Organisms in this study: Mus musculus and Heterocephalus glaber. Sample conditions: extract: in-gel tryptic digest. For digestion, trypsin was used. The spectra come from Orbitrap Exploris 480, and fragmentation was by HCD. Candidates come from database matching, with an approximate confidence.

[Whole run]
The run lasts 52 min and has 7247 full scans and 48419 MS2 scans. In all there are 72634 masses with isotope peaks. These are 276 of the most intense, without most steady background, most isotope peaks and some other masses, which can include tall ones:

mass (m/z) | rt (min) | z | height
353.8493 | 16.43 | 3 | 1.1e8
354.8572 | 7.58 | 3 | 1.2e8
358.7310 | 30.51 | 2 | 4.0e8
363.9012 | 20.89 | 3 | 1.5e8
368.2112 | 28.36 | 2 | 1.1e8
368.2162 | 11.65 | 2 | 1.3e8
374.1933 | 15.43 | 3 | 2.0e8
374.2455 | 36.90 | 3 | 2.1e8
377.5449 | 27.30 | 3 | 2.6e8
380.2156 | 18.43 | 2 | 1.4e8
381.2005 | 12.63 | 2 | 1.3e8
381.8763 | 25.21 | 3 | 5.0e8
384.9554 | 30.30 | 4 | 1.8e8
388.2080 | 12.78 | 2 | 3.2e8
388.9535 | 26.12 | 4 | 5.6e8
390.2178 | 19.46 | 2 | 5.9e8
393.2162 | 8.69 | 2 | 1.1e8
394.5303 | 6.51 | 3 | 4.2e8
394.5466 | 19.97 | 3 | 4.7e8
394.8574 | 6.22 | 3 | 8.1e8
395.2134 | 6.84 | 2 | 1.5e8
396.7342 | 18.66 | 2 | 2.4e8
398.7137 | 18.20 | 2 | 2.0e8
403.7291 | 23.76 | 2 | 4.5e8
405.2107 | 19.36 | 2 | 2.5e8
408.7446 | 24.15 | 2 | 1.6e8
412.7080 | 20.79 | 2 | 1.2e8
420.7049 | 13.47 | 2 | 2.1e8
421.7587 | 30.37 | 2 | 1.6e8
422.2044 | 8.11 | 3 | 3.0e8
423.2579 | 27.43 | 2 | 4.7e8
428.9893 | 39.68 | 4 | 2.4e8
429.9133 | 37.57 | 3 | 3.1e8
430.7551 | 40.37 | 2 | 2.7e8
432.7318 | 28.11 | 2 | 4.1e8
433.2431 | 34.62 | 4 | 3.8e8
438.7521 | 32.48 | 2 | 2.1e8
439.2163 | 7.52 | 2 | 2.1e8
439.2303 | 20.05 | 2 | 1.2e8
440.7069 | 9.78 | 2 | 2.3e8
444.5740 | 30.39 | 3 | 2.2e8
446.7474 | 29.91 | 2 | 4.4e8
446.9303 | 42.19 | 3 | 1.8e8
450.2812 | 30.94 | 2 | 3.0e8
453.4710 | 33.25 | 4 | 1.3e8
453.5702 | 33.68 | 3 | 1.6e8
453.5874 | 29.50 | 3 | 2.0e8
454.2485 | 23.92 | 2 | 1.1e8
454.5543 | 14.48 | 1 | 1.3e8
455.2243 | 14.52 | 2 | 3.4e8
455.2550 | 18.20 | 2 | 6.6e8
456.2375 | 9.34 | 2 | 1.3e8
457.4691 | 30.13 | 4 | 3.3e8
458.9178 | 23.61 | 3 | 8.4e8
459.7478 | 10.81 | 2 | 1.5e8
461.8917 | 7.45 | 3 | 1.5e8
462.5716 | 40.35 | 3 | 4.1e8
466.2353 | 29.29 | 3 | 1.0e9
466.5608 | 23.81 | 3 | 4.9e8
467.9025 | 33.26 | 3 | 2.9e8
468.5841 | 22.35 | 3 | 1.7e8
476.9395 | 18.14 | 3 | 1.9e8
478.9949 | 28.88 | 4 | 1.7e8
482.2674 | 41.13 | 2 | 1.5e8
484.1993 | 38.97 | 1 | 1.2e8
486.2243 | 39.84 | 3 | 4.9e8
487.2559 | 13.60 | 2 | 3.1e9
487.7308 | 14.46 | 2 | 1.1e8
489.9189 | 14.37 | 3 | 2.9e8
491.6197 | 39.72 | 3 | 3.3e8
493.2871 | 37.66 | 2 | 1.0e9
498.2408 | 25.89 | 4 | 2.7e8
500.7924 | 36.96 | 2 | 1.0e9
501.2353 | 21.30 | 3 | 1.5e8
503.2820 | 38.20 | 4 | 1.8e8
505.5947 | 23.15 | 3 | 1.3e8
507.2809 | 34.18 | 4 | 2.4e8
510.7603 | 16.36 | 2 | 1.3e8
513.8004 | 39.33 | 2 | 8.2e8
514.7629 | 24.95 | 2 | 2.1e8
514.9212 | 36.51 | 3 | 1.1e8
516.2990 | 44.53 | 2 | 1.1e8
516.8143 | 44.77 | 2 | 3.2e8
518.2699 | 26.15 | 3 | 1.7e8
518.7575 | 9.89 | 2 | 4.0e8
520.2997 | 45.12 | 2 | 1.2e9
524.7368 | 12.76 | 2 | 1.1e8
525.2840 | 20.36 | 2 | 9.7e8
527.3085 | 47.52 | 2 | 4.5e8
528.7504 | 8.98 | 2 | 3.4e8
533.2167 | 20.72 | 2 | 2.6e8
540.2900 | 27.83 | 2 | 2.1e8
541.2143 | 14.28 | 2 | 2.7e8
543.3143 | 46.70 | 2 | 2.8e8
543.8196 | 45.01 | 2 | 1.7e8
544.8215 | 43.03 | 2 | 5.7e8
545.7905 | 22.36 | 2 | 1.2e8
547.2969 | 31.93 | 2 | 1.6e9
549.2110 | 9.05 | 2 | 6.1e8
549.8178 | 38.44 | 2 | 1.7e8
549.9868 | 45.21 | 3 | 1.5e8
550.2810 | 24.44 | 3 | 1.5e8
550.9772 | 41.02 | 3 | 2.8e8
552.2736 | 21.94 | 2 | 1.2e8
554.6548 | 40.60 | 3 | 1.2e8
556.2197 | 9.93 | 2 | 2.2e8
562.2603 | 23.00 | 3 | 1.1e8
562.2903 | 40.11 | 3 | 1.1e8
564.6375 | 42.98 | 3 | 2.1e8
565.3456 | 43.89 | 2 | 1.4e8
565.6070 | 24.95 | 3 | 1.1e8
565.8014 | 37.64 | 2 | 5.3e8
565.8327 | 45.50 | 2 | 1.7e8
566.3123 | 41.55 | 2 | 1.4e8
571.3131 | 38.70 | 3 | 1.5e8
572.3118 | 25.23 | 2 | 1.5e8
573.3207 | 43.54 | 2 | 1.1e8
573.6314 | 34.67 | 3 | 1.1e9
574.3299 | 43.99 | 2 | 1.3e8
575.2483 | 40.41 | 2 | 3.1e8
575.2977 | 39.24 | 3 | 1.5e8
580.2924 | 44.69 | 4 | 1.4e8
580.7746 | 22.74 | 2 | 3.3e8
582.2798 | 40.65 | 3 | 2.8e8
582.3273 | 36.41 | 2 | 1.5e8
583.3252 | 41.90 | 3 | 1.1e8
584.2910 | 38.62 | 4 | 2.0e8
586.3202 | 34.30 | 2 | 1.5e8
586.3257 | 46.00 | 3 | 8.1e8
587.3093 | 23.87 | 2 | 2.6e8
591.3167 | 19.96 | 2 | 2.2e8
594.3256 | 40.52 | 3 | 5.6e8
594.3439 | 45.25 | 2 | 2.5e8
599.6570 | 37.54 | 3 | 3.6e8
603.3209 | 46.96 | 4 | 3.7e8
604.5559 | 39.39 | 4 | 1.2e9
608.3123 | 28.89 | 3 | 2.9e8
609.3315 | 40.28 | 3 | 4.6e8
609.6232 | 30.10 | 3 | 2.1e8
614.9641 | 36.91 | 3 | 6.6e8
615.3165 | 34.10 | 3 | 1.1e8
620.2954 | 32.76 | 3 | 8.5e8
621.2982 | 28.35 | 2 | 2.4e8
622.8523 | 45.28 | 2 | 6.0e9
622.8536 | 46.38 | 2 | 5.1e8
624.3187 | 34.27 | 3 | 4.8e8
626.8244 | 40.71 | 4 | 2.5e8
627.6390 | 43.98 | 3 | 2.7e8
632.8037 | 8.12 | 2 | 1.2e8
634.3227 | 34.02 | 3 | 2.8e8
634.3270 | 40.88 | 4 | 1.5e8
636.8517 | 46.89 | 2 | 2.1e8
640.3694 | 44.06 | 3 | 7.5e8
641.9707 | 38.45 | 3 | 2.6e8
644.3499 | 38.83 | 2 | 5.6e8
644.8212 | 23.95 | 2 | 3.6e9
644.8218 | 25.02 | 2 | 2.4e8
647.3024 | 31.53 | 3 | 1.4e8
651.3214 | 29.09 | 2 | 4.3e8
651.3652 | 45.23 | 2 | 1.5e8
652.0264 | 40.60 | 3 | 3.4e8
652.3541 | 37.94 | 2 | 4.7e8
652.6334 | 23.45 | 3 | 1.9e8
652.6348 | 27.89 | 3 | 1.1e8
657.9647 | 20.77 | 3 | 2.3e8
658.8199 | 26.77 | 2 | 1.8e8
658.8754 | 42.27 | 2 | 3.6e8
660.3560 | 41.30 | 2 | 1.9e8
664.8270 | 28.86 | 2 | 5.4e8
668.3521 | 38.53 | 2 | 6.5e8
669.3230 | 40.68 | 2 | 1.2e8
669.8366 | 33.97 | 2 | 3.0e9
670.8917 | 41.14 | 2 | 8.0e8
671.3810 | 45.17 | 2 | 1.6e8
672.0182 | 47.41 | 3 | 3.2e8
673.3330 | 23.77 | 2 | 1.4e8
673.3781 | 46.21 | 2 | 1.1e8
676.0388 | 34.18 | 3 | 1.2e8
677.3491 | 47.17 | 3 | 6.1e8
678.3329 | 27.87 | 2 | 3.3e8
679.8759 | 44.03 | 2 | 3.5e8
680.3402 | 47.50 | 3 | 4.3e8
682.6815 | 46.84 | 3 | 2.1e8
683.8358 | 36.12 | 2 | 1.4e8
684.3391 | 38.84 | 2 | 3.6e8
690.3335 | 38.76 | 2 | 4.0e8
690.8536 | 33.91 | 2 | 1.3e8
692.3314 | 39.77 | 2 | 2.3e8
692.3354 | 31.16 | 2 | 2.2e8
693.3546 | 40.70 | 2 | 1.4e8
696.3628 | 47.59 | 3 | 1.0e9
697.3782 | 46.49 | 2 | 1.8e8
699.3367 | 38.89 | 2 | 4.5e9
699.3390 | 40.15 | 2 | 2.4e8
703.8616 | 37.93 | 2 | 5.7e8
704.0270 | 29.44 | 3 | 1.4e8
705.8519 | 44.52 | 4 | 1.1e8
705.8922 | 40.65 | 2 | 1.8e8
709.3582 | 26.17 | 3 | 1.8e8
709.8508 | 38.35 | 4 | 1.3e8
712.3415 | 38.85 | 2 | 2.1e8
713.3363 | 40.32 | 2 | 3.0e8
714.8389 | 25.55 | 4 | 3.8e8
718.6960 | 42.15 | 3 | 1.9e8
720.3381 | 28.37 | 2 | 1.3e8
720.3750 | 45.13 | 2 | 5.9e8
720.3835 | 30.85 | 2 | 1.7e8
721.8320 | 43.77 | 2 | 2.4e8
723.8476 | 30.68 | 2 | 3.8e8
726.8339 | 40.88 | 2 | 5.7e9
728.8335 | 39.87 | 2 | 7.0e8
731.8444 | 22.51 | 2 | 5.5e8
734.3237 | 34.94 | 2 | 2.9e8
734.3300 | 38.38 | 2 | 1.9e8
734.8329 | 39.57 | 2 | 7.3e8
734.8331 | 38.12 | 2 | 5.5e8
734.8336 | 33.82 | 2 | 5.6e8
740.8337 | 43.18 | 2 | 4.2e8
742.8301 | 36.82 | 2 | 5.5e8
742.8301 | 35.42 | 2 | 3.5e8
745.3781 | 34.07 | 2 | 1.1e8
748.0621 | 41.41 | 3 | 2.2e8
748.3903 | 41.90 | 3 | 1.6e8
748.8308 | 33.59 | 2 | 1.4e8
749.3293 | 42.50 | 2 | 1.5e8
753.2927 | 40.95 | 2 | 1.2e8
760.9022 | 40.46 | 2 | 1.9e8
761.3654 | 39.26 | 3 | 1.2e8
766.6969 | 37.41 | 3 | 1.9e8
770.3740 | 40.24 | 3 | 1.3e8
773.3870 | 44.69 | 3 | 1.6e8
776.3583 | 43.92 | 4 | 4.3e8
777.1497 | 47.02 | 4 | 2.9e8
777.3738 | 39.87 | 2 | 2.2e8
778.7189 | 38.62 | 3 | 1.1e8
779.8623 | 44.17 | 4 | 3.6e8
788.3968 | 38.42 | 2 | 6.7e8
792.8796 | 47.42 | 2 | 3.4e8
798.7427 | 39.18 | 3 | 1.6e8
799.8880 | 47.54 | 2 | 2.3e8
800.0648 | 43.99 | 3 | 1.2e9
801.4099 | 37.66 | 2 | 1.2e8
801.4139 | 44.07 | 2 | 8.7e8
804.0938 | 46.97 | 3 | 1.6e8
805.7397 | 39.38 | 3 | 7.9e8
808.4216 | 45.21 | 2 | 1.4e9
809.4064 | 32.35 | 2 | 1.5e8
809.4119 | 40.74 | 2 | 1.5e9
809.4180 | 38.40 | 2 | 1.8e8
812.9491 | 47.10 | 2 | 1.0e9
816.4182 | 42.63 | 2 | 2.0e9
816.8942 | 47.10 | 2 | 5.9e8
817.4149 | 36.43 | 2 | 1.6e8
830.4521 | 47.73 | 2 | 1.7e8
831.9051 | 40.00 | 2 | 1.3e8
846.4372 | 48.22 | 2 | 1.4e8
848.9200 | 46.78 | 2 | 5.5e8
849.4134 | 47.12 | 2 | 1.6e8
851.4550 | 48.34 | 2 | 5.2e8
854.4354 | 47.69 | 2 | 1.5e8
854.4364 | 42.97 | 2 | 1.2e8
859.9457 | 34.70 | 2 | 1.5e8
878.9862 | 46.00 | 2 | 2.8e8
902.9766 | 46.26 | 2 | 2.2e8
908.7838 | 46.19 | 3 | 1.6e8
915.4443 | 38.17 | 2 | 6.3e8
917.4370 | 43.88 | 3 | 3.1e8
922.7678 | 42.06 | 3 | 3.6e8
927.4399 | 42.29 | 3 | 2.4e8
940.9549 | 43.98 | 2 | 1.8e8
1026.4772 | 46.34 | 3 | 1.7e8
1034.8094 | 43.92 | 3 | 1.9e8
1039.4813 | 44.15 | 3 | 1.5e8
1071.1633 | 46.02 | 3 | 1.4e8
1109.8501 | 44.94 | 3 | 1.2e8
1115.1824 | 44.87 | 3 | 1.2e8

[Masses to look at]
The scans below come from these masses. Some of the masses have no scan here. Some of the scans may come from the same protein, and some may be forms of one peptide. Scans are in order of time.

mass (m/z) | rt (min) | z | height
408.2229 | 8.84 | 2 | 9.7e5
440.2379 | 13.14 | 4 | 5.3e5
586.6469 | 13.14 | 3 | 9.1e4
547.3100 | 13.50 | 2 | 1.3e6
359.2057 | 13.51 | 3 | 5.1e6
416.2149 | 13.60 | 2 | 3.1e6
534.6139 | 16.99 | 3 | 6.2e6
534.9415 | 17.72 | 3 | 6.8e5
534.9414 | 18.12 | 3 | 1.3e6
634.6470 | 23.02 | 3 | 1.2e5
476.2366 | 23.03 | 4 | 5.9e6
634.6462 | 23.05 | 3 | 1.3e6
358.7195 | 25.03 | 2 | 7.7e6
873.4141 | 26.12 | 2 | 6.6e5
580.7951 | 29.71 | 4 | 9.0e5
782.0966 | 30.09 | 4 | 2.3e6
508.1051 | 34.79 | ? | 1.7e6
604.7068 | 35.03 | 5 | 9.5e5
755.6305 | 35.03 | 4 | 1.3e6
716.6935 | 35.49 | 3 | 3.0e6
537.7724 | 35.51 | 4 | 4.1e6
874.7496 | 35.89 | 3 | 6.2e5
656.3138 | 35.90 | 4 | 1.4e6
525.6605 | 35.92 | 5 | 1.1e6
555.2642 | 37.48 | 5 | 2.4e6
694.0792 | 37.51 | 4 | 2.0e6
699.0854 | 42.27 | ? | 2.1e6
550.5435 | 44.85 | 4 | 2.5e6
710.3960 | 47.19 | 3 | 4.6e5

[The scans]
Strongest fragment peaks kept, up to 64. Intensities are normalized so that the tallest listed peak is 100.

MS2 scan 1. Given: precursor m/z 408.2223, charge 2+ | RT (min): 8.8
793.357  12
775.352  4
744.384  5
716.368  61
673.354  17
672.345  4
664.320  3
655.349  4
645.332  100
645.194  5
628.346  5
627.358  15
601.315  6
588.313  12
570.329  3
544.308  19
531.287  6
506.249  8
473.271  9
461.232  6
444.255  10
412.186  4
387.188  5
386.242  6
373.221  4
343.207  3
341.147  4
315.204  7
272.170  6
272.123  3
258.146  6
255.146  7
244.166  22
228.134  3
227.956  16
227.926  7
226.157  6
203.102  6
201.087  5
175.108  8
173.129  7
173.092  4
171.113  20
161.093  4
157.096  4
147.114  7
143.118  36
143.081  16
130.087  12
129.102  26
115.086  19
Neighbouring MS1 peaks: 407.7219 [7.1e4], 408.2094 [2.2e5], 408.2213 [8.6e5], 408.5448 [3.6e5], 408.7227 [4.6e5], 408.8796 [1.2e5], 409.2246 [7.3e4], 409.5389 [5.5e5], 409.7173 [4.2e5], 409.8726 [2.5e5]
Ions assigned:
272.170: y2 +PR
373.221: y3 +T
444.255: y4 +A
531.287: y5 +S
588.313: y6 +G
645.332: y7 +G
716.368: y8 +A
171.113: b2 +VA
228.134: b3 +G
255.146: y2-NH3
143.118: a2
173.092: int AT
Interpretation: VAGGSATPR - high
From: Transmembrane protein 25 (Tmem25, Q9DCF1, Mus musculus)

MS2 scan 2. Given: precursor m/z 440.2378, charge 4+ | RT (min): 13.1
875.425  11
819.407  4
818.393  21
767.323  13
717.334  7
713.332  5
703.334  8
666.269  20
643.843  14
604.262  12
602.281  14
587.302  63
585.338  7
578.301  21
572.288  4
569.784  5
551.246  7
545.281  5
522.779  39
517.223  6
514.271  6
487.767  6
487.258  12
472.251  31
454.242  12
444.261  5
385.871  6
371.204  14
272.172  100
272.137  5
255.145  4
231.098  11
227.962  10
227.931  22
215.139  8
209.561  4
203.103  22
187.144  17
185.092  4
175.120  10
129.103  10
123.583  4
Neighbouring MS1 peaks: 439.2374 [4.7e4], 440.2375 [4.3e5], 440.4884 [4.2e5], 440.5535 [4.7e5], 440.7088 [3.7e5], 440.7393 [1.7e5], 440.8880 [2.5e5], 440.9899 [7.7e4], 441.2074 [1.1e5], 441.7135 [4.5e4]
Ions assigned:
175.120: y1 +R
272.172: y2 +P
487.258: y8++
522.779: y9++ +A
587.302: y10++ +E
643.843: y11++ +L
272.137: b2 +RD
371.204: b3 +V
472.251: b4 +T
585.338: b5 +L
255.145: y2-NH3
514.271: y9-NH3++
578.301: y10-H2O++
454.242: b4-H2O
187.144: int TL-CO
215.139: int TL
Interpretation: RDVTLEASRENSKPR - high
From: Serine/threonine-protein phosphatase 2A 55 kDa regulatory subunit B delta isoform (Ppp2r2d, Q925E7, Mus musculus) (or a close relative)

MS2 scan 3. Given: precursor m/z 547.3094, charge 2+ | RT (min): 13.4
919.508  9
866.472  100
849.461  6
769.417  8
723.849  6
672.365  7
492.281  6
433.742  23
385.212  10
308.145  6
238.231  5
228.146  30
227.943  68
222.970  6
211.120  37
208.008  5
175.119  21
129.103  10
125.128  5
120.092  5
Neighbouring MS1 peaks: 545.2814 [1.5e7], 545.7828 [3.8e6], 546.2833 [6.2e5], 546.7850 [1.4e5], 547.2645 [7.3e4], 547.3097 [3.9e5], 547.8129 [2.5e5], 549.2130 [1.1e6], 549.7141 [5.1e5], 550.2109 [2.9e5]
Ions assigned:
175.119: y1 +R
672.365: y6
769.417: y7 +P
385.212: y7++
866.472: y8 +P
433.742: y8++
228.146: b2 +AR
919.508: b9
849.461: y8-NH3
211.120: b2-NH3
492.281: int PPPTV
Interpretation: ARPPPTVAER - medium
From: BTB/POZ domain-containing protein 17 (Btbd17, Q9DB72, Mus musculus), if the peptide is right

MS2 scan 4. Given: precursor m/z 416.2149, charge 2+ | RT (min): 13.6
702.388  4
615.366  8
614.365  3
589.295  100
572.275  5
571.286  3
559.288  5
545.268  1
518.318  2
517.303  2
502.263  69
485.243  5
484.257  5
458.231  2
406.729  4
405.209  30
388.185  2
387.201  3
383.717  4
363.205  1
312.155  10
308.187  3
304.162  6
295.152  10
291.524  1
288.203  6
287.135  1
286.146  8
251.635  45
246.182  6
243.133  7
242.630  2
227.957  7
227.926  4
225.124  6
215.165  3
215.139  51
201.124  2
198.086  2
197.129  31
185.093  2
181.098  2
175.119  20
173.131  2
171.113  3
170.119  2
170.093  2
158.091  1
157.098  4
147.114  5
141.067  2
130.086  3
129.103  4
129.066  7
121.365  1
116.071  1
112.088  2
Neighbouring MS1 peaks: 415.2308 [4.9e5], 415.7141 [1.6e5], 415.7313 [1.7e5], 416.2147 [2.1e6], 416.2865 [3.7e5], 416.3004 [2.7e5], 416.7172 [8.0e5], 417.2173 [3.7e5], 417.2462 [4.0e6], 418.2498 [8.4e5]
Ions assigned:
175.119: y1 +R
304.162: y2 +E
405.209: y3 +T
502.263: y4 +P
251.635: y4++
589.295: y5 +S
295.152: y5++
243.133: b2 +EL
158.091: y1-NH3
287.135: y2-NH3
387.201: y3-H2O
388.185: y3-NH3
484.257: y4-H2O
242.630: y4-H2O++
571.286: y5-H2O
225.124: b2-H2O
312.155: b3-H2O
215.139: a2
157.098: int SP-CO
185.093: int SP
201.124: int LS
112.088: R-NH3 immonium
Interpretation: ELSPTER - fairly high; alternatively EISPTER - very low
From: Acetyl-CoA carboxylase 1 (Acaca, Q5SWU9, Mus musculus) (or a close relative)

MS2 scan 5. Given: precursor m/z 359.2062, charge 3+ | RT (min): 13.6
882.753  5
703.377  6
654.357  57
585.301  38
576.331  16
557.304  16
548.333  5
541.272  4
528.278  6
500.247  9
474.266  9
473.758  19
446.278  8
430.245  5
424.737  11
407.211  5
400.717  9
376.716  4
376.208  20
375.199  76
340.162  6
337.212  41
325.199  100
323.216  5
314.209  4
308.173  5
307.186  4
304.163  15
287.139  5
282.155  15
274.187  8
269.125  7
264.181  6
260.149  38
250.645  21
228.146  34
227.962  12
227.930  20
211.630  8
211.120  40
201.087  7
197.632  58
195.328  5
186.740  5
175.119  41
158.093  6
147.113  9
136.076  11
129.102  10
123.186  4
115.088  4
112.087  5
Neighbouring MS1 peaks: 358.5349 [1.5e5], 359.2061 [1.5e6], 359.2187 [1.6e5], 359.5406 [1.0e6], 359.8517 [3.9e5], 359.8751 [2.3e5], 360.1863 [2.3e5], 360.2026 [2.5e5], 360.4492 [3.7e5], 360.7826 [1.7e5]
Ions assigned:
175.119: y1 +R
304.163: y2 +E
375.199: y3 +A
474.266: y4 +V
557.304: y5 +T[-18.0106]
654.357: y6 +P
376.208: y7++ +P
424.737: y8++ +P
228.146: b2 +AR
325.199: b3 +P
211.630: b4++ +P
158.093: y1-NH3
211.120: b2-NH3
307.186: b3-H2O
308.173: b3-NH3
201.087: int AE
112.087: R-NH3 immonium
Interpretation: ARPPPT[-18.0106]VAER - fairly high
From: BTB/POZ domain-containing protein 17 (Btbd17, Q9DB72, Mus musculus)

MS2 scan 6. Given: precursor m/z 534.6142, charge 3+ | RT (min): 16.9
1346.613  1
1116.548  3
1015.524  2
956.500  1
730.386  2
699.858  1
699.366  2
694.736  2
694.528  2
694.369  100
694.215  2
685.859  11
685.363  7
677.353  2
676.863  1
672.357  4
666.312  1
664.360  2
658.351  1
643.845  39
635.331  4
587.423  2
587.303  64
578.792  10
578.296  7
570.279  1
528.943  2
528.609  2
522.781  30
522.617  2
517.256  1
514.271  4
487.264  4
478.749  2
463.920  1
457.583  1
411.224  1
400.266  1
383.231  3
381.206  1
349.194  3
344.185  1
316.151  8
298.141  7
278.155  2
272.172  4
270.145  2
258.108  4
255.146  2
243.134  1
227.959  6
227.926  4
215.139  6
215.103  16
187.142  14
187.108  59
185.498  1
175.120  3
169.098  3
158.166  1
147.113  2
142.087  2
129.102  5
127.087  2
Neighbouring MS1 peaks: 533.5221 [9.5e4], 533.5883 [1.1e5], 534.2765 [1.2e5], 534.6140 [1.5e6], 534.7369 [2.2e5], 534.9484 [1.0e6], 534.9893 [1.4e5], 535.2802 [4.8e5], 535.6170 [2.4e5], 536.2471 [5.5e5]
Relative to scan 2, this peptide measures about 156.10 Da lighter. The peaks in common include scan 2's y1, y2, y8++, y9++, y10++ and y11++. Moved by the same mass: scan 2's b3 to 215.103 (b2 here), b4 to 316.151 (b3 here).
Ions assigned:
175.120: y1 +R
272.172: y2 +P
400.266: y3 +K
730.386: y6 +ENS
487.264: y8++ +SR
522.781: y9++ +A
587.303: y10++ +E
643.845: y11++ +L
694.369: y12++ +T
215.103: b2 +DV
316.151: b3 +T
255.146: y2-NH3
956.500: y8-NH3
478.749: y8-NH3++
514.271: y9-NH3++
578.296: y10-H2O++
578.792: y10-NH3++
635.331: y11-NH3++
685.363: y12-H2O++
685.859: y12-NH3++
298.141: b3-H2O
411.224: b4-H2O
187.108: a2
528.609: prec-H2O+++
528.943: prec-NH3+++
187.142: int TL-CO
215.139: int TL
243.134: int LE
344.185: int TLE
Interpretation: DVTLEASRENSKPR - high
From: Serine/threonine-protein phosphatase 2A 55 kDa regulatory subunit B delta isoform (Ppp2r2d, Q925E7, Mus musculus) (or a close relative)

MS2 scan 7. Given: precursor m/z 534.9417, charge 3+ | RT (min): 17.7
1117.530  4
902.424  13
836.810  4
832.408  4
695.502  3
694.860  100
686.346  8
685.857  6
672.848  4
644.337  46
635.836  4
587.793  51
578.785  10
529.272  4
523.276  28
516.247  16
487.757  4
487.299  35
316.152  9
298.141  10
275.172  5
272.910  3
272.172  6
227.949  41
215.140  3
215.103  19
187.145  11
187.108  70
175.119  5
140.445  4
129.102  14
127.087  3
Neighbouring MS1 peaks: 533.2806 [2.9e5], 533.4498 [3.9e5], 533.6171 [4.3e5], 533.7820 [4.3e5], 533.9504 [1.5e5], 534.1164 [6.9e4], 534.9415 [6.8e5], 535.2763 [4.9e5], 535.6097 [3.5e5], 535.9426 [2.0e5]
Compared with scan 6, this peptide measures about 0.98 Da heavier. Shared peaks include that scan's b2, b3, y1 and y2. Shifted by that mass, divided by the ion's charge: that scan's y8++ to 487.757, y9++ to 523.276, y10++ to 587.793, y11++ to 644.337, y12++ to 694.860.
Ions assigned:
175.119: y1 +R
272.172: y2 +P
487.299: y4 +SK
487.757: y8++
523.276: y9++ +A
587.793: y10++ +E
644.337: y11++ +L
694.860: y12++ +T
215.103: b2 +DV
316.152: b3 +T
578.785: y10-H2O++
685.857: y12-H2O++
686.346: y12-NH3++
298.141: b3-H2O
187.108: a2
529.272: prec-NH3+++
187.145: int TL-CO
215.140: int TL
Interpretation: DVTLEASREN[+0.9840]SKPR - high
From: Serine/threonine-protein phosphatase 2A 55 kDa regulatory subunit B delta isoform (Ppp2r2d, Q925E7, Mus musculus) (or a close relative)

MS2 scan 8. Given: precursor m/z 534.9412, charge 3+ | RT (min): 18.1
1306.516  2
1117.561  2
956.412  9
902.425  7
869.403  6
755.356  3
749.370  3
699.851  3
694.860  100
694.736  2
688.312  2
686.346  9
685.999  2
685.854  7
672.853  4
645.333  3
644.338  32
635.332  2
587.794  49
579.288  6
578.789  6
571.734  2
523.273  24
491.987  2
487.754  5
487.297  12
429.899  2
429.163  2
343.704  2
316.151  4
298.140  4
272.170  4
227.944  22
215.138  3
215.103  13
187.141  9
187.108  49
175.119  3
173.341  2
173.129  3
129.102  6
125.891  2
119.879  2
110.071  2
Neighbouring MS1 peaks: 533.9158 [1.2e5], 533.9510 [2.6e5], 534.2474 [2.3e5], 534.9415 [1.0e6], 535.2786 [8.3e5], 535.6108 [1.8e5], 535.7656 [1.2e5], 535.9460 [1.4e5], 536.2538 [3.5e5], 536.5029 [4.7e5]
Same precursor as scan 7 and at about the same time. Shared peaks include scan 7's y1, y2, y4, y8++, y9++, y10++, y11++ and y12++.
Ions assigned:
175.119: y1 +R
272.170: y2 +P
487.297: y4 +SK
487.754: y8++
523.273: y9++ +A
587.794: y10++ +E
644.338: y11++ +L
694.860: y12++ +T
215.103: b2 +DV
316.151: b3 +T
578.789: y10-H2O++
635.332: y11-H2O++
685.854: y12-H2O++
686.346: y12-NH3++
298.140: b3-H2O
187.108: a2
215.138: int TL
579.288: y10-H2O++ 13C
Interpretation: DVTLEASREN[+0.9840]SKPR - fairly high
From: Serine/threonine-protein phosphatase 2A 55 kDa regulatory subunit B delta isoform (Ppp2r2d, Q925E7, Mus musculus) (or a close relative)

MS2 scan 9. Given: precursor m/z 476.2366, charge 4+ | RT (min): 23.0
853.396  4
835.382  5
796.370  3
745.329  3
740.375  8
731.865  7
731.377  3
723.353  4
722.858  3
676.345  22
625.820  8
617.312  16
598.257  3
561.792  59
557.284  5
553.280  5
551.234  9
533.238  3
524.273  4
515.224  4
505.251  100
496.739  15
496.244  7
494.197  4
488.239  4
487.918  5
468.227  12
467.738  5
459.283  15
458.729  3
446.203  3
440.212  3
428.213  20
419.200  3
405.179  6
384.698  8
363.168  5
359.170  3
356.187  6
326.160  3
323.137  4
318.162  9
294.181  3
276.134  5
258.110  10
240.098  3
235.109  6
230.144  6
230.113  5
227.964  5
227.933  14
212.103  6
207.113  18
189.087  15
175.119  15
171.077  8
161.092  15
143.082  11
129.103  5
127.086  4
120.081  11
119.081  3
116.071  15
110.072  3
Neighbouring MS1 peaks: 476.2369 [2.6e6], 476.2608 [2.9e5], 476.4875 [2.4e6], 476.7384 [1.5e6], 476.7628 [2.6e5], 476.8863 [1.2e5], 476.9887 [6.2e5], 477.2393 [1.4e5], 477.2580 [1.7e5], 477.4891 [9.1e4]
Ions assigned:
175.119: y1 +R
459.283: y4 +AGR
230.144: y4++
356.187: y6++ +HD
384.698: y7++ +G
428.213: y8++ +S
318.162: y9+++ +P
505.251: y10++ +G
561.792: y11++ +L
625.820: y12++ +Q
676.345: y13++ +T
740.375: y14++ +Q
189.087: b2 +ST
557.284: y5-NH3
467.738: y9-H2O++
468.227: y9-NH3++
496.244: y10-H2O++
496.739: y10-NH3++
553.280: y11-NH3++
617.312: y12-NH3++
731.377: y14-H2O++
731.865: y14-NH3++
171.077: b2-H2O
258.110: b3-H2O
405.179: b4-H2O
533.238: b5-H2O
161.092: a2
207.113: int SF-CO
212.103: int QT-H2O
230.113: int QT
235.109: int SF
276.134: int FQ
363.168: int SFQ
494.197: int PSGHD
110.072: H immonium
120.081: F immonium
Interpretation: STSFQTQLGPSGHDAGRR - high
From: BTB/POZ domain-containing protein 17 (Btbd17, Q9DB72, Mus musculus)

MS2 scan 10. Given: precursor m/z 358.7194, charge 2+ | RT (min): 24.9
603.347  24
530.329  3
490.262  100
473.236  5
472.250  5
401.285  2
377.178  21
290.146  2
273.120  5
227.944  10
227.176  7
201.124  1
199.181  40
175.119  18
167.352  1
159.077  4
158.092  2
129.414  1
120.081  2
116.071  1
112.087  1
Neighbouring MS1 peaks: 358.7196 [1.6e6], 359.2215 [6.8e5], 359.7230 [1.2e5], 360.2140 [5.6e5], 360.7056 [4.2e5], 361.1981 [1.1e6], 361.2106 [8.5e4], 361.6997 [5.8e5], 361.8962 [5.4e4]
Ions assigned: nothing assigned
Interpretation: none found

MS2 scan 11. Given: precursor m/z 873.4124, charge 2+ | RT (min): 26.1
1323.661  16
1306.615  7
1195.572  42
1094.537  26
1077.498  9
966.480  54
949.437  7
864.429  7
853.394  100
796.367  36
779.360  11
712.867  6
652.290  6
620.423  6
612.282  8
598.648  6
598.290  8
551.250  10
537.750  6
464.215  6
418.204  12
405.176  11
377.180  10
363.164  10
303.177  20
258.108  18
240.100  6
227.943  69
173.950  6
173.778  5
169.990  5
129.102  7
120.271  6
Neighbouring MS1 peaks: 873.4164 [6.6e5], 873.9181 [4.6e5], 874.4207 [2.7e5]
Ions assigned:
303.177: y3 +AGR
418.204: y4 +D
612.282: y6 +GH
796.367: y8 +PS
853.394: y9 +G
966.480: y10 +L
1094.537: y11 +Q
1195.572: y12 +T
598.290: y12++
1323.661: y13 +Q
779.360: y15++ +SF
551.250: b5
652.290: b6 +T
949.437: y10-NH3
1077.498: y11-NH3
1306.615: y13-NH3
258.108: b3-H2O
405.176: b4-H2O
363.164: int SFQ
377.180: int FQT
464.215: int TSFQ
Interpretation: STSFQTQLGPSGHDAGR - high
From: BTB/POZ domain-containing protein 17 (Btbd17, Q9DB72, Mus musculus)

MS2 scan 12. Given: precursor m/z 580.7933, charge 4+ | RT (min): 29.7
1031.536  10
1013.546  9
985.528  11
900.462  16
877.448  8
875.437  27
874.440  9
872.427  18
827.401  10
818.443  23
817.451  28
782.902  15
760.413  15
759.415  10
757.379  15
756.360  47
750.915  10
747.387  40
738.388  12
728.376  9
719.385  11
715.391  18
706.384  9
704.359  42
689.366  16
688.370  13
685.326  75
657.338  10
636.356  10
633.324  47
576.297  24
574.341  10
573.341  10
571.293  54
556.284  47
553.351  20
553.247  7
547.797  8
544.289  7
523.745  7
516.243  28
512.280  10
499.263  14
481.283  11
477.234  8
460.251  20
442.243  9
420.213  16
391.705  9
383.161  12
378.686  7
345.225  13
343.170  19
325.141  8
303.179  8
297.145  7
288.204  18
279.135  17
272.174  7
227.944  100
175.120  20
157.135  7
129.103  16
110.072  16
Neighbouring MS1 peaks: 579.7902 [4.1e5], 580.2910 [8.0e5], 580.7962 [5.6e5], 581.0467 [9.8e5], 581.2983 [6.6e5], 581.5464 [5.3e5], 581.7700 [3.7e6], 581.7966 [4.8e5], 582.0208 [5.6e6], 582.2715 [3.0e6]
Ions assigned:
175.120: y1 +R
303.179: y2 +Q
900.462: y7
576.297: y9++ +NH
747.387: y13++
782.902: y14++ +A
343.170: b3 +RAD
442.243: b4 +V
499.263: b5 +G
556.284: b6 +G
685.326: b7 +E
756.360: b8 +A
378.686: b8++
827.401: b9 +A
544.289: y9-CH4SO++
715.391: y13-CH4SO++
738.388: y13-H2O++
874.440: y16-NH3++
633.324: b14-H2O++
110.072: H immonium
Interpretation: RADVGGEAAGTAINHSHM[+15.9949]LLQR - high
From: BTB/POZ domain-containing protein 17 (Btbd17, Q9DB72, Mus musculus)

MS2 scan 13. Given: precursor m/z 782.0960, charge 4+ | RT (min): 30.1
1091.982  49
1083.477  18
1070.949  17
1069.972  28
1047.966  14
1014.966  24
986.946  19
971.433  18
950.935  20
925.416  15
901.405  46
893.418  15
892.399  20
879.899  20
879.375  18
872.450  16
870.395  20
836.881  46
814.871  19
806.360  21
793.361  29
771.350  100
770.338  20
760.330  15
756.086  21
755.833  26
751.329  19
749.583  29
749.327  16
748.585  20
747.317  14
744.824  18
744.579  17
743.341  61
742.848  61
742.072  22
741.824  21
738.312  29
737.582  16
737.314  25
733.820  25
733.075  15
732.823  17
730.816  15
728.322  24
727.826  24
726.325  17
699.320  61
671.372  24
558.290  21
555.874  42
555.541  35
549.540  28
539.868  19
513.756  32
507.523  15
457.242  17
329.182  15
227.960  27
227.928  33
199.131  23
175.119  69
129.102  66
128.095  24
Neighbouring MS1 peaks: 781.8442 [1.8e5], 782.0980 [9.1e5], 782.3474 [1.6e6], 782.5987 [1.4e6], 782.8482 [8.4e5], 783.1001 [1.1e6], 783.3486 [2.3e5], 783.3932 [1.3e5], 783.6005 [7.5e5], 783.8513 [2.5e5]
Ions assigned: nothing assigned
Interpretation: unknown

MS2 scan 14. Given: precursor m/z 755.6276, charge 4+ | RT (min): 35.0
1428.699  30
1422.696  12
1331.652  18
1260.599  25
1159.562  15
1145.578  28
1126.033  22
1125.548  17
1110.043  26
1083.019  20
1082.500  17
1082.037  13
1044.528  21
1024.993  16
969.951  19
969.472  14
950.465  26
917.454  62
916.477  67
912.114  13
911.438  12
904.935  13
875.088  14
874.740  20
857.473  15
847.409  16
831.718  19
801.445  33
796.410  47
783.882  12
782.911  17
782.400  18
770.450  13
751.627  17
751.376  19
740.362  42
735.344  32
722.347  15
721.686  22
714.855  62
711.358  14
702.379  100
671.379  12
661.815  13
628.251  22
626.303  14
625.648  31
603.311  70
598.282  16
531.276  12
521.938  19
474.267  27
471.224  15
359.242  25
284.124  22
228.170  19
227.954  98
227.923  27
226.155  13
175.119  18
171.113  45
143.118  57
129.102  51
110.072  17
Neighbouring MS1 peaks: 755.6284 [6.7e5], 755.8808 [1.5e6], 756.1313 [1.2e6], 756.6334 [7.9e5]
Ions assigned:
175.119: y1 +R
359.242: y3 +AL
474.267: y4 +D
603.311: y5 +E
702.379: y6 +V
801.445: y7 +V
916.477: y8 +D
1044.528: y9 +Q
1145.578: y10 +T
1260.599: y11 +D
1331.652: y12 +A
1428.699: y13 +P
714.855: y13++
847.409: y16++ +GAH
904.935: y17++ +D
1082.037: y20++ +PKE
721.686: y20+++
1125.548: y21++ +S
831.718: y24+++ +GSV
874.740: y25+++ +E
917.454: y26+++ +K
950.465: y27+++ +V
171.113: b2 +AV
671.379: b7
770.450: b8 +V
857.473: b9 +S
796.410: b16++
531.276: b16+++
625.648: b19+++ +PAD
1110.043: b22++ +TQD
740.362: b22+++
1159.562: b23++ +V
911.438: b27+++
1024.993: y19-NH3++
143.118: a2
751.376: prec-NH3++++
226.155: int PK
228.170: int VK
284.124: int PAD
598.282: int PKEDGA
110.072: H immonium
751.627: prec-NH3++++ 13C
Interpretation: AVVKEGSVSPKEDGAHPADTQDVVEDALR - high
From: Thioredoxin-related transmembrane protein 4 (Tmx4, Q8C0L0, Mus musculus)

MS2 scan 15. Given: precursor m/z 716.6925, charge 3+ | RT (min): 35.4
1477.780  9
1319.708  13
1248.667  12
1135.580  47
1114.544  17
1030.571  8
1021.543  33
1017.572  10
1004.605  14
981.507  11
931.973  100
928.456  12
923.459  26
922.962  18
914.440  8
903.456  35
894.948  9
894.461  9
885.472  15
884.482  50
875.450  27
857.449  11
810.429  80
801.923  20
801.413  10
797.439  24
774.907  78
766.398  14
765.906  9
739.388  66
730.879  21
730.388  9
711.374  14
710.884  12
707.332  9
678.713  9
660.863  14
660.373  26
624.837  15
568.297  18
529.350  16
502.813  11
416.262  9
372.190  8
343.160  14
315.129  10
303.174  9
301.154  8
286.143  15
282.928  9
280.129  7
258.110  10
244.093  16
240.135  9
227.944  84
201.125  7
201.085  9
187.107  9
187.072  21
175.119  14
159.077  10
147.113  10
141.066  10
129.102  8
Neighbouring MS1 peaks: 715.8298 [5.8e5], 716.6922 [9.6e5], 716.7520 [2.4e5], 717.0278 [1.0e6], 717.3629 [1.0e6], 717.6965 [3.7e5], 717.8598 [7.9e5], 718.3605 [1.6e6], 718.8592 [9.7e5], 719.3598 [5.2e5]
Ions assigned:
175.119: y1 +R
303.174: y2 +Q
416.262: y3 +L
529.350: y4 +L
797.439: y6 +HM
884.482: y7 +S
1021.543: y8 +H
1135.580: y9 +N
568.297: y9++
1248.667: y10 +I
624.837: y10++
1319.708: y11 +A
710.884: y12++ +T
1477.780: y13 +G
739.388: y13++
774.907: y14++ +A
810.429: y15++ +A
903.456: y17++ +GE
931.973: y18++ +G
981.507: y19++ +V
187.072: b2 +AD
286.143: b3 +V
343.160: b4 +G
923.459: b19++
730.388: y13-H2O++
730.879: y13-NH3++
765.906: y14-H2O++
766.398: y14-NH3++
801.413: y15-H2O++
801.923: y15-NH3++
894.461: y17-H2O++
894.948: y17-NH3++
922.962: y18-H2O++
914.440: b19-H2O++
159.077: a2
244.093: int GGE
258.110: int GEA
301.154: int AAGT
315.129: int GGEA
Interpretation: ADVGGEAAGTAINHSHMLLQR - high
From: BTB/POZ domain-containing protein 17 (Btbd17, Q9DB72, Mus musculus)

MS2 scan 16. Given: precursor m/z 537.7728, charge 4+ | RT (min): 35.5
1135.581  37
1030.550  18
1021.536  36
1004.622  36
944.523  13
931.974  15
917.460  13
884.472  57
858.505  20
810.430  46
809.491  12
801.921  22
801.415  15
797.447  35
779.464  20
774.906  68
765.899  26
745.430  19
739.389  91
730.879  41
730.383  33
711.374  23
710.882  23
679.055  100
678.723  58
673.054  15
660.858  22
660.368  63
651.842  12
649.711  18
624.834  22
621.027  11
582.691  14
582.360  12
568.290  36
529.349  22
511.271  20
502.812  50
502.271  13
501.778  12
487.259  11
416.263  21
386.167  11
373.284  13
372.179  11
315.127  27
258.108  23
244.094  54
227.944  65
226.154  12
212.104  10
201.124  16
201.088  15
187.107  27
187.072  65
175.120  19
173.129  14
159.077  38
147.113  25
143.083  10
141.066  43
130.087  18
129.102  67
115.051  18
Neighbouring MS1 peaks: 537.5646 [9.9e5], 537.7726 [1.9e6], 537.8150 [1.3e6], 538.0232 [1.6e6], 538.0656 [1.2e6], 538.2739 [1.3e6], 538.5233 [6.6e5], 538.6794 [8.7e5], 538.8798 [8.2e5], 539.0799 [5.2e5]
Same neutral mass as scan 15, at another charge and at about the same time. The peaks in common include that scan's y9, y9++, y10++, y12++, y13++, y14++, y15++ and y18++.
Ions assigned:
175.120: y1 +R
416.263: y3 +LQ
529.349: y4 +L
797.447: y6 +HM
884.472: y7 +S
1021.536: y8 +H
511.271: y8++
1135.581: y9 +N
568.290: y9++
624.834: y10++ +I
710.882: y12++ +TA
739.389: y13++ +G
774.906: y14++ +A
810.430: y15++ +A
931.974: y18++ +GGE
187.072: b2 +AD
502.271: y8-H2O++
651.842: y11-NH3++
730.383: y13-H2O++
730.879: y13-NH3++
765.899: y14-H2O++
801.415: y15-H2O++
801.921: y15-NH3++
159.077: a2
115.051: int GG
143.083: int AA
201.088: int EA
244.094: int GGE
258.108: int GEA
Interpretation: ADVGGEAAGTAINHSHMLLQR - high
From: BTB/POZ domain-containing protein 17 (Btbd17, Q9DB72, Mus musculus)

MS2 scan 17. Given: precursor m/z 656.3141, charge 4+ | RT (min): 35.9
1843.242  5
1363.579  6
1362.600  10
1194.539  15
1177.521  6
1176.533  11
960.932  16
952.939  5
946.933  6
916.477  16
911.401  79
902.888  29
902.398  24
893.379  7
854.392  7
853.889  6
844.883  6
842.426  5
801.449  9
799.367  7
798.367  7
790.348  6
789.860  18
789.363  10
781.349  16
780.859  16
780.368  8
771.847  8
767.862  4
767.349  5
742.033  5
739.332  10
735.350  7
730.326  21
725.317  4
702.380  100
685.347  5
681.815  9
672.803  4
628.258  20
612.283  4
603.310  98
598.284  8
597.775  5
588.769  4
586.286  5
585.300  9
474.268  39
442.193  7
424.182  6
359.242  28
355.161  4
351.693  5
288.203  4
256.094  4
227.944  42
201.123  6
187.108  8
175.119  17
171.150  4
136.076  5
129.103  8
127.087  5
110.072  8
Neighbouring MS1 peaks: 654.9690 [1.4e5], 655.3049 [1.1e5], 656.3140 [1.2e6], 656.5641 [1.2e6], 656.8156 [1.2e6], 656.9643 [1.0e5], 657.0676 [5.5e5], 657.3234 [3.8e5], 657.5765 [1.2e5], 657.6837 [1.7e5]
Compared with scan 14, the neutral mass is about 397.25 Da lighter. Shared peaks include scan 14's y1, y3, y4, y5, y6, y7 and y8. Moved by the same mass, divided by the ion's charge: that scan's b16++ to 597.775 (b12++ here), b22++ to 911.401 (b18++ here), b23++ to 960.932 (b19++ here).
Ions assigned:
175.119: y1 +R
288.203: y2 +L
359.242: y3 +A
474.268: y4 +D
603.310: y5 +E
702.380: y6 +V
351.693: y6++
801.449: y7 +V
916.477: y8 +D
685.347: b7
1194.539: b12
597.775: b12++
681.815: b14++ +PA
739.332: b15++ +D
789.860: b16++ +T
853.889: b17++ +Q
911.401: b18++ +D
960.932: b19++ +V
585.300: y5-H2O
586.286: y5-NH3
256.094: b3-H2O
355.161: b4-H2O
442.193: b5-H2O
1176.533: b12-H2O
1177.521: b12-NH3
588.769: b12-H2O++
730.326: b15-H2O++
781.349: b16-NH3++
844.883: b17-H2O++
902.398: b18-H2O++
902.888: b18-NH3++
187.108: int SV
598.284: int PKEDGA
628.258: int PADTQD
110.072: H immonium
854.392: b17++ 13C
Interpretation: EGSVSPKEDGAHPADTQDVVEDALR - high
From: Thioredoxin-related transmembrane protein 4 (Tmx4, Q8C0L0, Mus musculus)

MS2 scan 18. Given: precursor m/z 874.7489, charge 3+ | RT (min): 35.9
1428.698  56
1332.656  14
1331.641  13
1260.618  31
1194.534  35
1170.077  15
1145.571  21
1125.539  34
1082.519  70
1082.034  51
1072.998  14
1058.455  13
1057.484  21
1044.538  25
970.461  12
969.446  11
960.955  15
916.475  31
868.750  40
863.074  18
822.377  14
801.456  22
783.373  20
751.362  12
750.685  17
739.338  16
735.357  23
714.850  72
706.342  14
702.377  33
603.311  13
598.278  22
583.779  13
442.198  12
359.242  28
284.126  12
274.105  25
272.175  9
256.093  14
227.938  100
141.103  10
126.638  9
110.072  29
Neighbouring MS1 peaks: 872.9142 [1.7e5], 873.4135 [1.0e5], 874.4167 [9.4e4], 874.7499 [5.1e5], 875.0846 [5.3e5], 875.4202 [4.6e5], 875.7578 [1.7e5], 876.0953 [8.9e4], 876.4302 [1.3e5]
Same neutral mass as scan 17, in a different charge state and at about the same time. Shared peaks include scan 17's b12, b15++, y3, y5, y6, y7 and y8.
Ions assigned:
359.242: y3 +ALR
603.311: y5 +ED
702.377: y6 +V
801.456: y7 +V
916.475: y8 +D
1044.538: y9 +Q
1145.571: y10 +T
1260.618: y11 +D
1331.641: y12 +A
1428.698: y13 +P
714.850: y13++
783.373: y14++ +H
969.446: y18++
1082.034: y20++ +PK
1125.539: y21++ +S
274.105: b3 +EGS
1057.484: b11
1194.534: b12 +H
739.338: b15++ +PAD
706.342: y13-NH3++
1072.998: y20-H2O++
256.093: b3-H2O
442.198: b5-H2O
868.750: prec-H2O+++
284.126: int PAD
110.072: H immonium
1332.656: y12 13C
Interpretation: EGSVSPKEDGAHPADTQDVVEDALR - high
From: Thioredoxin-related transmembrane protein 4 (Tmx4, Q8C0L0, Mus musculus)

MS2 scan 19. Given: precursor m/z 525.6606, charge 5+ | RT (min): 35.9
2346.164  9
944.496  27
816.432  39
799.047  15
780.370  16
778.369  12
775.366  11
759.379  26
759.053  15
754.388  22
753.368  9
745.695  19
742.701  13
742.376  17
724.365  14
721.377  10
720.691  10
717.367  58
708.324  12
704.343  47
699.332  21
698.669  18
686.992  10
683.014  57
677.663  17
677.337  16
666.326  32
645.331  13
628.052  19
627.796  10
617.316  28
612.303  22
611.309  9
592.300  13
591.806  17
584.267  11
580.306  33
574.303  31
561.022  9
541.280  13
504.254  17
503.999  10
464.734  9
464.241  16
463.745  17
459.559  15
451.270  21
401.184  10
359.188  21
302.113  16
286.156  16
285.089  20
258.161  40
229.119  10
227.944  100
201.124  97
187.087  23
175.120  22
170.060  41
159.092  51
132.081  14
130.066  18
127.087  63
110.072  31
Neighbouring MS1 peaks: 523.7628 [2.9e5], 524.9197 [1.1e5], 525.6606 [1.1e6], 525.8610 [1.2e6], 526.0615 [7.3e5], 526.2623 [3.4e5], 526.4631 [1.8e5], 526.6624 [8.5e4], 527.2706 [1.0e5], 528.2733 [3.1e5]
Ions assigned:
175.120: y1 +R
451.270: y3 +YL
580.306: y4 +E
717.367: y5 +H
359.188: y5++
816.432: y6 +V
944.496: y7 +Q
541.280: y8++ +H
591.806: y9++ +T
754.388: y12++ +PVE
574.303: y14+++ +GR
617.316: y15+++ +E
666.326: y16+++ +M[+15.9949]
704.343: y17+++ +N
780.370: y19+++ +DL
286.156: b2 +VW
401.184: b3 +D
463.745: y7-H2O++
464.241: y7-NH3++
258.161: a2
201.124: int DL-CO
229.119: int DL
302.113: int WD
110.072: H immonium
159.092: W immonium
Interpretation: VWDLNM[+15.9949]EGRPVETHQVHEYLR - high
From: Serine/threonine-protein phosphatase 2A 55 kDa regulatory subunit B delta isoform (Ppp2r2d, Q925E7, Mus musculus)

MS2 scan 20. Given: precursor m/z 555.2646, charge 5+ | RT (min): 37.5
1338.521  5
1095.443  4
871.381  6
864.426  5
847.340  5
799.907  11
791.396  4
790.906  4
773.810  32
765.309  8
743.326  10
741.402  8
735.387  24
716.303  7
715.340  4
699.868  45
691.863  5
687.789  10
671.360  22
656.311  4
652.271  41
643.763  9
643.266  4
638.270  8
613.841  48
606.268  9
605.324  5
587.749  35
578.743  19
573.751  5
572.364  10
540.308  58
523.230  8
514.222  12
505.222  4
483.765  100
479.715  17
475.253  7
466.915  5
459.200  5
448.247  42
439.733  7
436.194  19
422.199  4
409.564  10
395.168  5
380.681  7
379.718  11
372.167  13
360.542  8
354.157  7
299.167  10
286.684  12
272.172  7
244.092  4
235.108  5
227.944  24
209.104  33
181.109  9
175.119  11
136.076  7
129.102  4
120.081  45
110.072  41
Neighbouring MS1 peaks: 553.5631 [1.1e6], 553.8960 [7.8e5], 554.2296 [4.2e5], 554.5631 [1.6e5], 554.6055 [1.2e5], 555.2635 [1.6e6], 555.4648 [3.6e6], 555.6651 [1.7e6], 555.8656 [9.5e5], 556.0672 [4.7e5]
Ions assigned:
175.119: y1 +R
572.364: y4 +LQR
286.684: y4++
379.718: y6++ +AD
448.247: y7++ +H
299.167: y7+++
483.765: y8++ +A
540.308: y9++ +L
360.542: y9+++
613.841: y10++ +F
409.564: y10+++
671.360: y11++ +D
699.868: y12++ +G
466.915: y12+++
735.387: y13++ +A
799.907: y14++ +E
864.426: y15++ +E
209.104: b2 +HA
372.167: b3 +Y
459.200: b4 +S
606.268: b5 +F
743.326: b6 +H
871.381: b7 +Q
436.194: b7++
479.715: b8++ +S
523.230: b9++ +S
587.749: b10++ +E
652.271: b11++ +E
687.789: b12++ +A
716.303: b13++ +G
773.810: b14++ +D
847.340: b15++ +F
741.402: y6-NH3
439.733: y7-NH3++
475.253: y8-NH3++
605.324: y10-NH3++
790.906: y14-H2O++
791.396: y14-NH3++
354.157: b3-H2O
514.222: b9-H2O++
578.743: b10-H2O++
643.266: b11-H2O++
643.763: b11-NH3++
765.309: b14-NH3++
181.109: a2
235.108: int AY
244.092: int AGD
395.168: int AHAD
110.072: H immonium
120.081: F immonium
136.076: Y immonium
Interpretation: HAYSFHQSSEEAGDFLAHADLQRR - high
From: BTB/POZ domain-containing protein 17 (Btbd17, Q9DB72, Mus musculus)

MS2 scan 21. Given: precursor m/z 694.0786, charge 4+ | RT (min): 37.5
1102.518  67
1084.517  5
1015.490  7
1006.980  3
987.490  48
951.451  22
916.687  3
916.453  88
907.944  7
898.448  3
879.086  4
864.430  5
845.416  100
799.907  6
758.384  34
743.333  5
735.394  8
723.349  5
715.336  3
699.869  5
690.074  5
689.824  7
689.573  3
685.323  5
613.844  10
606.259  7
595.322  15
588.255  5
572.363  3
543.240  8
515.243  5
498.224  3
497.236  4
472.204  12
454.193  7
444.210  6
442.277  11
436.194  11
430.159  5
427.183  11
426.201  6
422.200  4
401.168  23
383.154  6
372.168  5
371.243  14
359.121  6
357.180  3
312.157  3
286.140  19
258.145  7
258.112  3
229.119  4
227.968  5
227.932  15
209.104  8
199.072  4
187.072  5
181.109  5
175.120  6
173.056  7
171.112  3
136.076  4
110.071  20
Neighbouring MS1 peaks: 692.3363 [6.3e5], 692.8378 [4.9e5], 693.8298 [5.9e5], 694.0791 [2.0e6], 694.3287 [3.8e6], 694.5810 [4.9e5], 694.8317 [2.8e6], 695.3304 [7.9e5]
Ions assigned:
175.120: y1 +R
572.363: y4 +LQR
613.844: y10++
699.869: y12++ +GD
735.394: y13++ +A
799.907: y14++ +E
864.430: y15++ +E
907.944: y16++ +S
951.451: y17++ +S
1015.490: y18++ +Q
879.086: y23+++
209.104: b2 +HA
372.168: b3 +Y
743.333: b6 +SFH
436.194: b7++ +Q
1006.980: y18-NH3++
588.255: b5-H2O
181.109: a2
715.336: a6
689.573: prec-NH3++++
258.112: int EAG
357.180: int DLQ
110.071: H immonium
136.076: Y immonium
689.824: prec-NH3++++ 13C
690.074: prec-NH3++++ 13C2
Interpretation: HAYSFHQSSEEAGDFLAHADLQRR at M+1 - high
From: BTB/POZ domain-containing protein 17 (Btbd17, Q9DB72, Mus musculus)

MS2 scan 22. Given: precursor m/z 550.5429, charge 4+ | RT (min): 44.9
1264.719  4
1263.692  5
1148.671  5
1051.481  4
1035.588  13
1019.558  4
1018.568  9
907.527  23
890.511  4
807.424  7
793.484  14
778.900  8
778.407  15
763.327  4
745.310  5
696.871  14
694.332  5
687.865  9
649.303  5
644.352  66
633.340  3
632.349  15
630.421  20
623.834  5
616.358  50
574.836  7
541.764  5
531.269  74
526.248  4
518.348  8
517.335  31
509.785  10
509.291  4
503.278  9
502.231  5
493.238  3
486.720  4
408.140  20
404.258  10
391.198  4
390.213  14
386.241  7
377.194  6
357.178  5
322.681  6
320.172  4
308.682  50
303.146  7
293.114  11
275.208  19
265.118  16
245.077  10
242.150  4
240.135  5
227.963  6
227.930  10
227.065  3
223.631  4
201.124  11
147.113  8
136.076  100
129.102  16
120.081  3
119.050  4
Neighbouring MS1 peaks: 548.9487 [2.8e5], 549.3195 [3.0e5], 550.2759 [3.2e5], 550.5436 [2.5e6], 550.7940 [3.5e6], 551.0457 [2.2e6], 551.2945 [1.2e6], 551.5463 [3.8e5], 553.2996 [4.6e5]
Ions assigned:
147.113: y1 +K
275.208: y2 +K
517.335: y4 +LE
630.421: y5 +I
793.484: y6 +Y
907.527: y7 +N
1035.588: y8 +Q
1148.671: y9 +L
574.836: y9++
1263.692: y10 +D
632.349: y10++
696.871: y11++ +E
778.407: y12++ +Y
320.172: b2 +YR
377.194: b3 +G
531.269: b5 +PG
644.352: b6 +I
322.681: b6++
807.424: b7 +Y
1051.481: b9 +ED
526.248: b9++
129.102: y1-H2O
386.241: y3-H2O
1018.568: y8-NH3
509.291: y8-H2O++
509.785: y8-NH3++
623.834: y10-NH3++
687.865: y11-H2O++
303.146: b2-NH3
616.358: a6
227.065: int ED-H2O
242.150: int LQ
245.077: int ED
265.118: int YE-CO
293.114: int YE
357.178: int DLQ
391.198: int NYI
408.140: int YED
136.076: Y immonium
Interpretation: YRGPGIYEDLQNYILEKK - high
From: Thioredoxin-related transmembrane protein 4 (Tmx4, Q8C0L0, Mus musculus)

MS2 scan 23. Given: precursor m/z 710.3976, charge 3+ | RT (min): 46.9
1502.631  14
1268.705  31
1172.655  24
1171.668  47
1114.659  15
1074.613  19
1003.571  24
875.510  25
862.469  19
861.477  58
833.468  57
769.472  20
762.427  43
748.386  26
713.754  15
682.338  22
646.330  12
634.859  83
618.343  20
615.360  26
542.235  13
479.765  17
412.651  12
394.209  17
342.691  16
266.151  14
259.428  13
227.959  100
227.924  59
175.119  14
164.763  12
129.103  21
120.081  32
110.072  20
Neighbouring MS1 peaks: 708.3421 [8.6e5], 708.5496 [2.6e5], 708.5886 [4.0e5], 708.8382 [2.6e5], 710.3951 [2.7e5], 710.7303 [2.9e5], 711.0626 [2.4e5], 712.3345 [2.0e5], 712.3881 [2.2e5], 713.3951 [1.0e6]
Ions assigned:
175.119: y1 +R
615.360: y5
762.427: y6 +F
875.510: y7 +L
1003.571: y8 +Q
1074.613: y9 +A
1171.668: y10 +P
1268.705: y11 +P
634.859: y11++
748.386: b6
861.477: b7 +I
479.765: b8++ +P
833.468: a7
266.151: int PPA
394.209: int PPAQ
120.081: F immonium
Interpretation: AIRYPM[+15.9949]IPPAQLFQLQAR - high
From: BTB/POZ domain-containing protein 17 (Btbd17, Q9DB72, Mus musculus)

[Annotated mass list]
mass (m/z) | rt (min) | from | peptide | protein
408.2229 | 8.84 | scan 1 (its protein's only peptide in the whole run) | VAGGSATPR | Tmem25 (rests on one peptide)
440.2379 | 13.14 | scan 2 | RDVTLEASRENSKPR | Ppp2r2d (or a close relative)
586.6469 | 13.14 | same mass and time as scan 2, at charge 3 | RDVTLEASRENSKPR | Ppp2r2d (or a close relative)
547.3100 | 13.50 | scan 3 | ARPPPTVAER (uncertain) | Btbd17, if the peptide is right
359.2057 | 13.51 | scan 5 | ARPPPT[-18.0106]VAER | Btbd17
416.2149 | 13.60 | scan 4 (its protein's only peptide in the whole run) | ELSPTER | Acaca (or a close relative) (rests on one peptide)
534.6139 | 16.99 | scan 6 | DVTLEASRENSKPR | Ppp2r2d (or a close relative)
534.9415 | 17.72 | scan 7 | DVTLEASREN[+0.9840]SKPR | Ppp2r2d (or a close relative)
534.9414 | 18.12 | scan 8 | DVTLEASREN[+0.9840]SKPR | Ppp2r2d (or a close relative)
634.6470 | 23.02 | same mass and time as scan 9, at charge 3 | STSFQTQLGPSGHDAGRR | Btbd17
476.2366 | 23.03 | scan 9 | STSFQTQLGPSGHDAGRR | Btbd17
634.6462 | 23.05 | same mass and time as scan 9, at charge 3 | STSFQTQLGPSGHDAGRR | Btbd17
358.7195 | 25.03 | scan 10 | no label | -
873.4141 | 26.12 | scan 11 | STSFQTQLGPSGHDAGR | Btbd17
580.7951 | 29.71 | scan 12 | RADVGGEAAGTAINHSHM[+15.9949]LLQR | Btbd17
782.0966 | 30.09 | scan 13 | no label | -
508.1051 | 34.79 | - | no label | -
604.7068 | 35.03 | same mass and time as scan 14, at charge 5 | AVVKEGSVSPKEDGAHPADTQDVVEDALR | Tmx4
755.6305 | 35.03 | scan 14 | AVVKEGSVSPKEDGAHPADTQDVVEDALR | Tmx4
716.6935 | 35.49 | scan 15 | ADVGGEAAGTAINHSHMLLQR | Btbd17
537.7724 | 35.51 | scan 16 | ADVGGEAAGTAINHSHMLLQR | Btbd17
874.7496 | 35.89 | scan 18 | EGSVSPKEDGAHPADTQDVVEDALR | Tmx4
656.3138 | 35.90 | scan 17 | EGSVSPKEDGAHPADTQDVVEDALR | Tmx4
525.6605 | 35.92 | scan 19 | VWDLNM[+15.9949]EGRPVETHQVHEYLR | Ppp2r2d
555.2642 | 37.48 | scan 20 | HAYSFHQSSEEAGDFLAHADLQRR | Btbd17
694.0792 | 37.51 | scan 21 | HAYSFHQSSEEAGDFLAHADLQRR at M+1 | Btbd17
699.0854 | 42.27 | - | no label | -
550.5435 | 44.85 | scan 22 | YRGPGIYEDLQNYILEKK | Tmx4
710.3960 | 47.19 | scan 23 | AIRYPM[+15.9949]IPPAQLFQLQAR | Btbd17

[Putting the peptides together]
- Scans 2, 6, 7, 8 and 19: 3 peptides of Serine/threonine-protein phosphatase 2A 55 kDa regulatory subunit B delta isoform (Ppp2r2d, Q925E7, Mus musculus). These scans cover residues 316-336 and 381-395 of its 453 residues. 2 of the peptides could also come from a close relative.
- Scans 5, 9, 11, 12, 15, 16, 20, 21 and 23: 7 peptides of BTB/POZ domain-containing protein 17 (Btbd17, Q9DB72, Mus musculus). These scans cover residues 31-52, 241-250, 254-271, 336-353 and 427-450 of its 478 residues. Scan 3 may belong here too.
- Scans 14, 17, 18 and 22: 3 peptides of Thioredoxin-related transmembrane protein 4 (Tmx4, Q8C0L0, Mus musculus). These scans cover residues 118-135 and 296-324 of its 335 residues.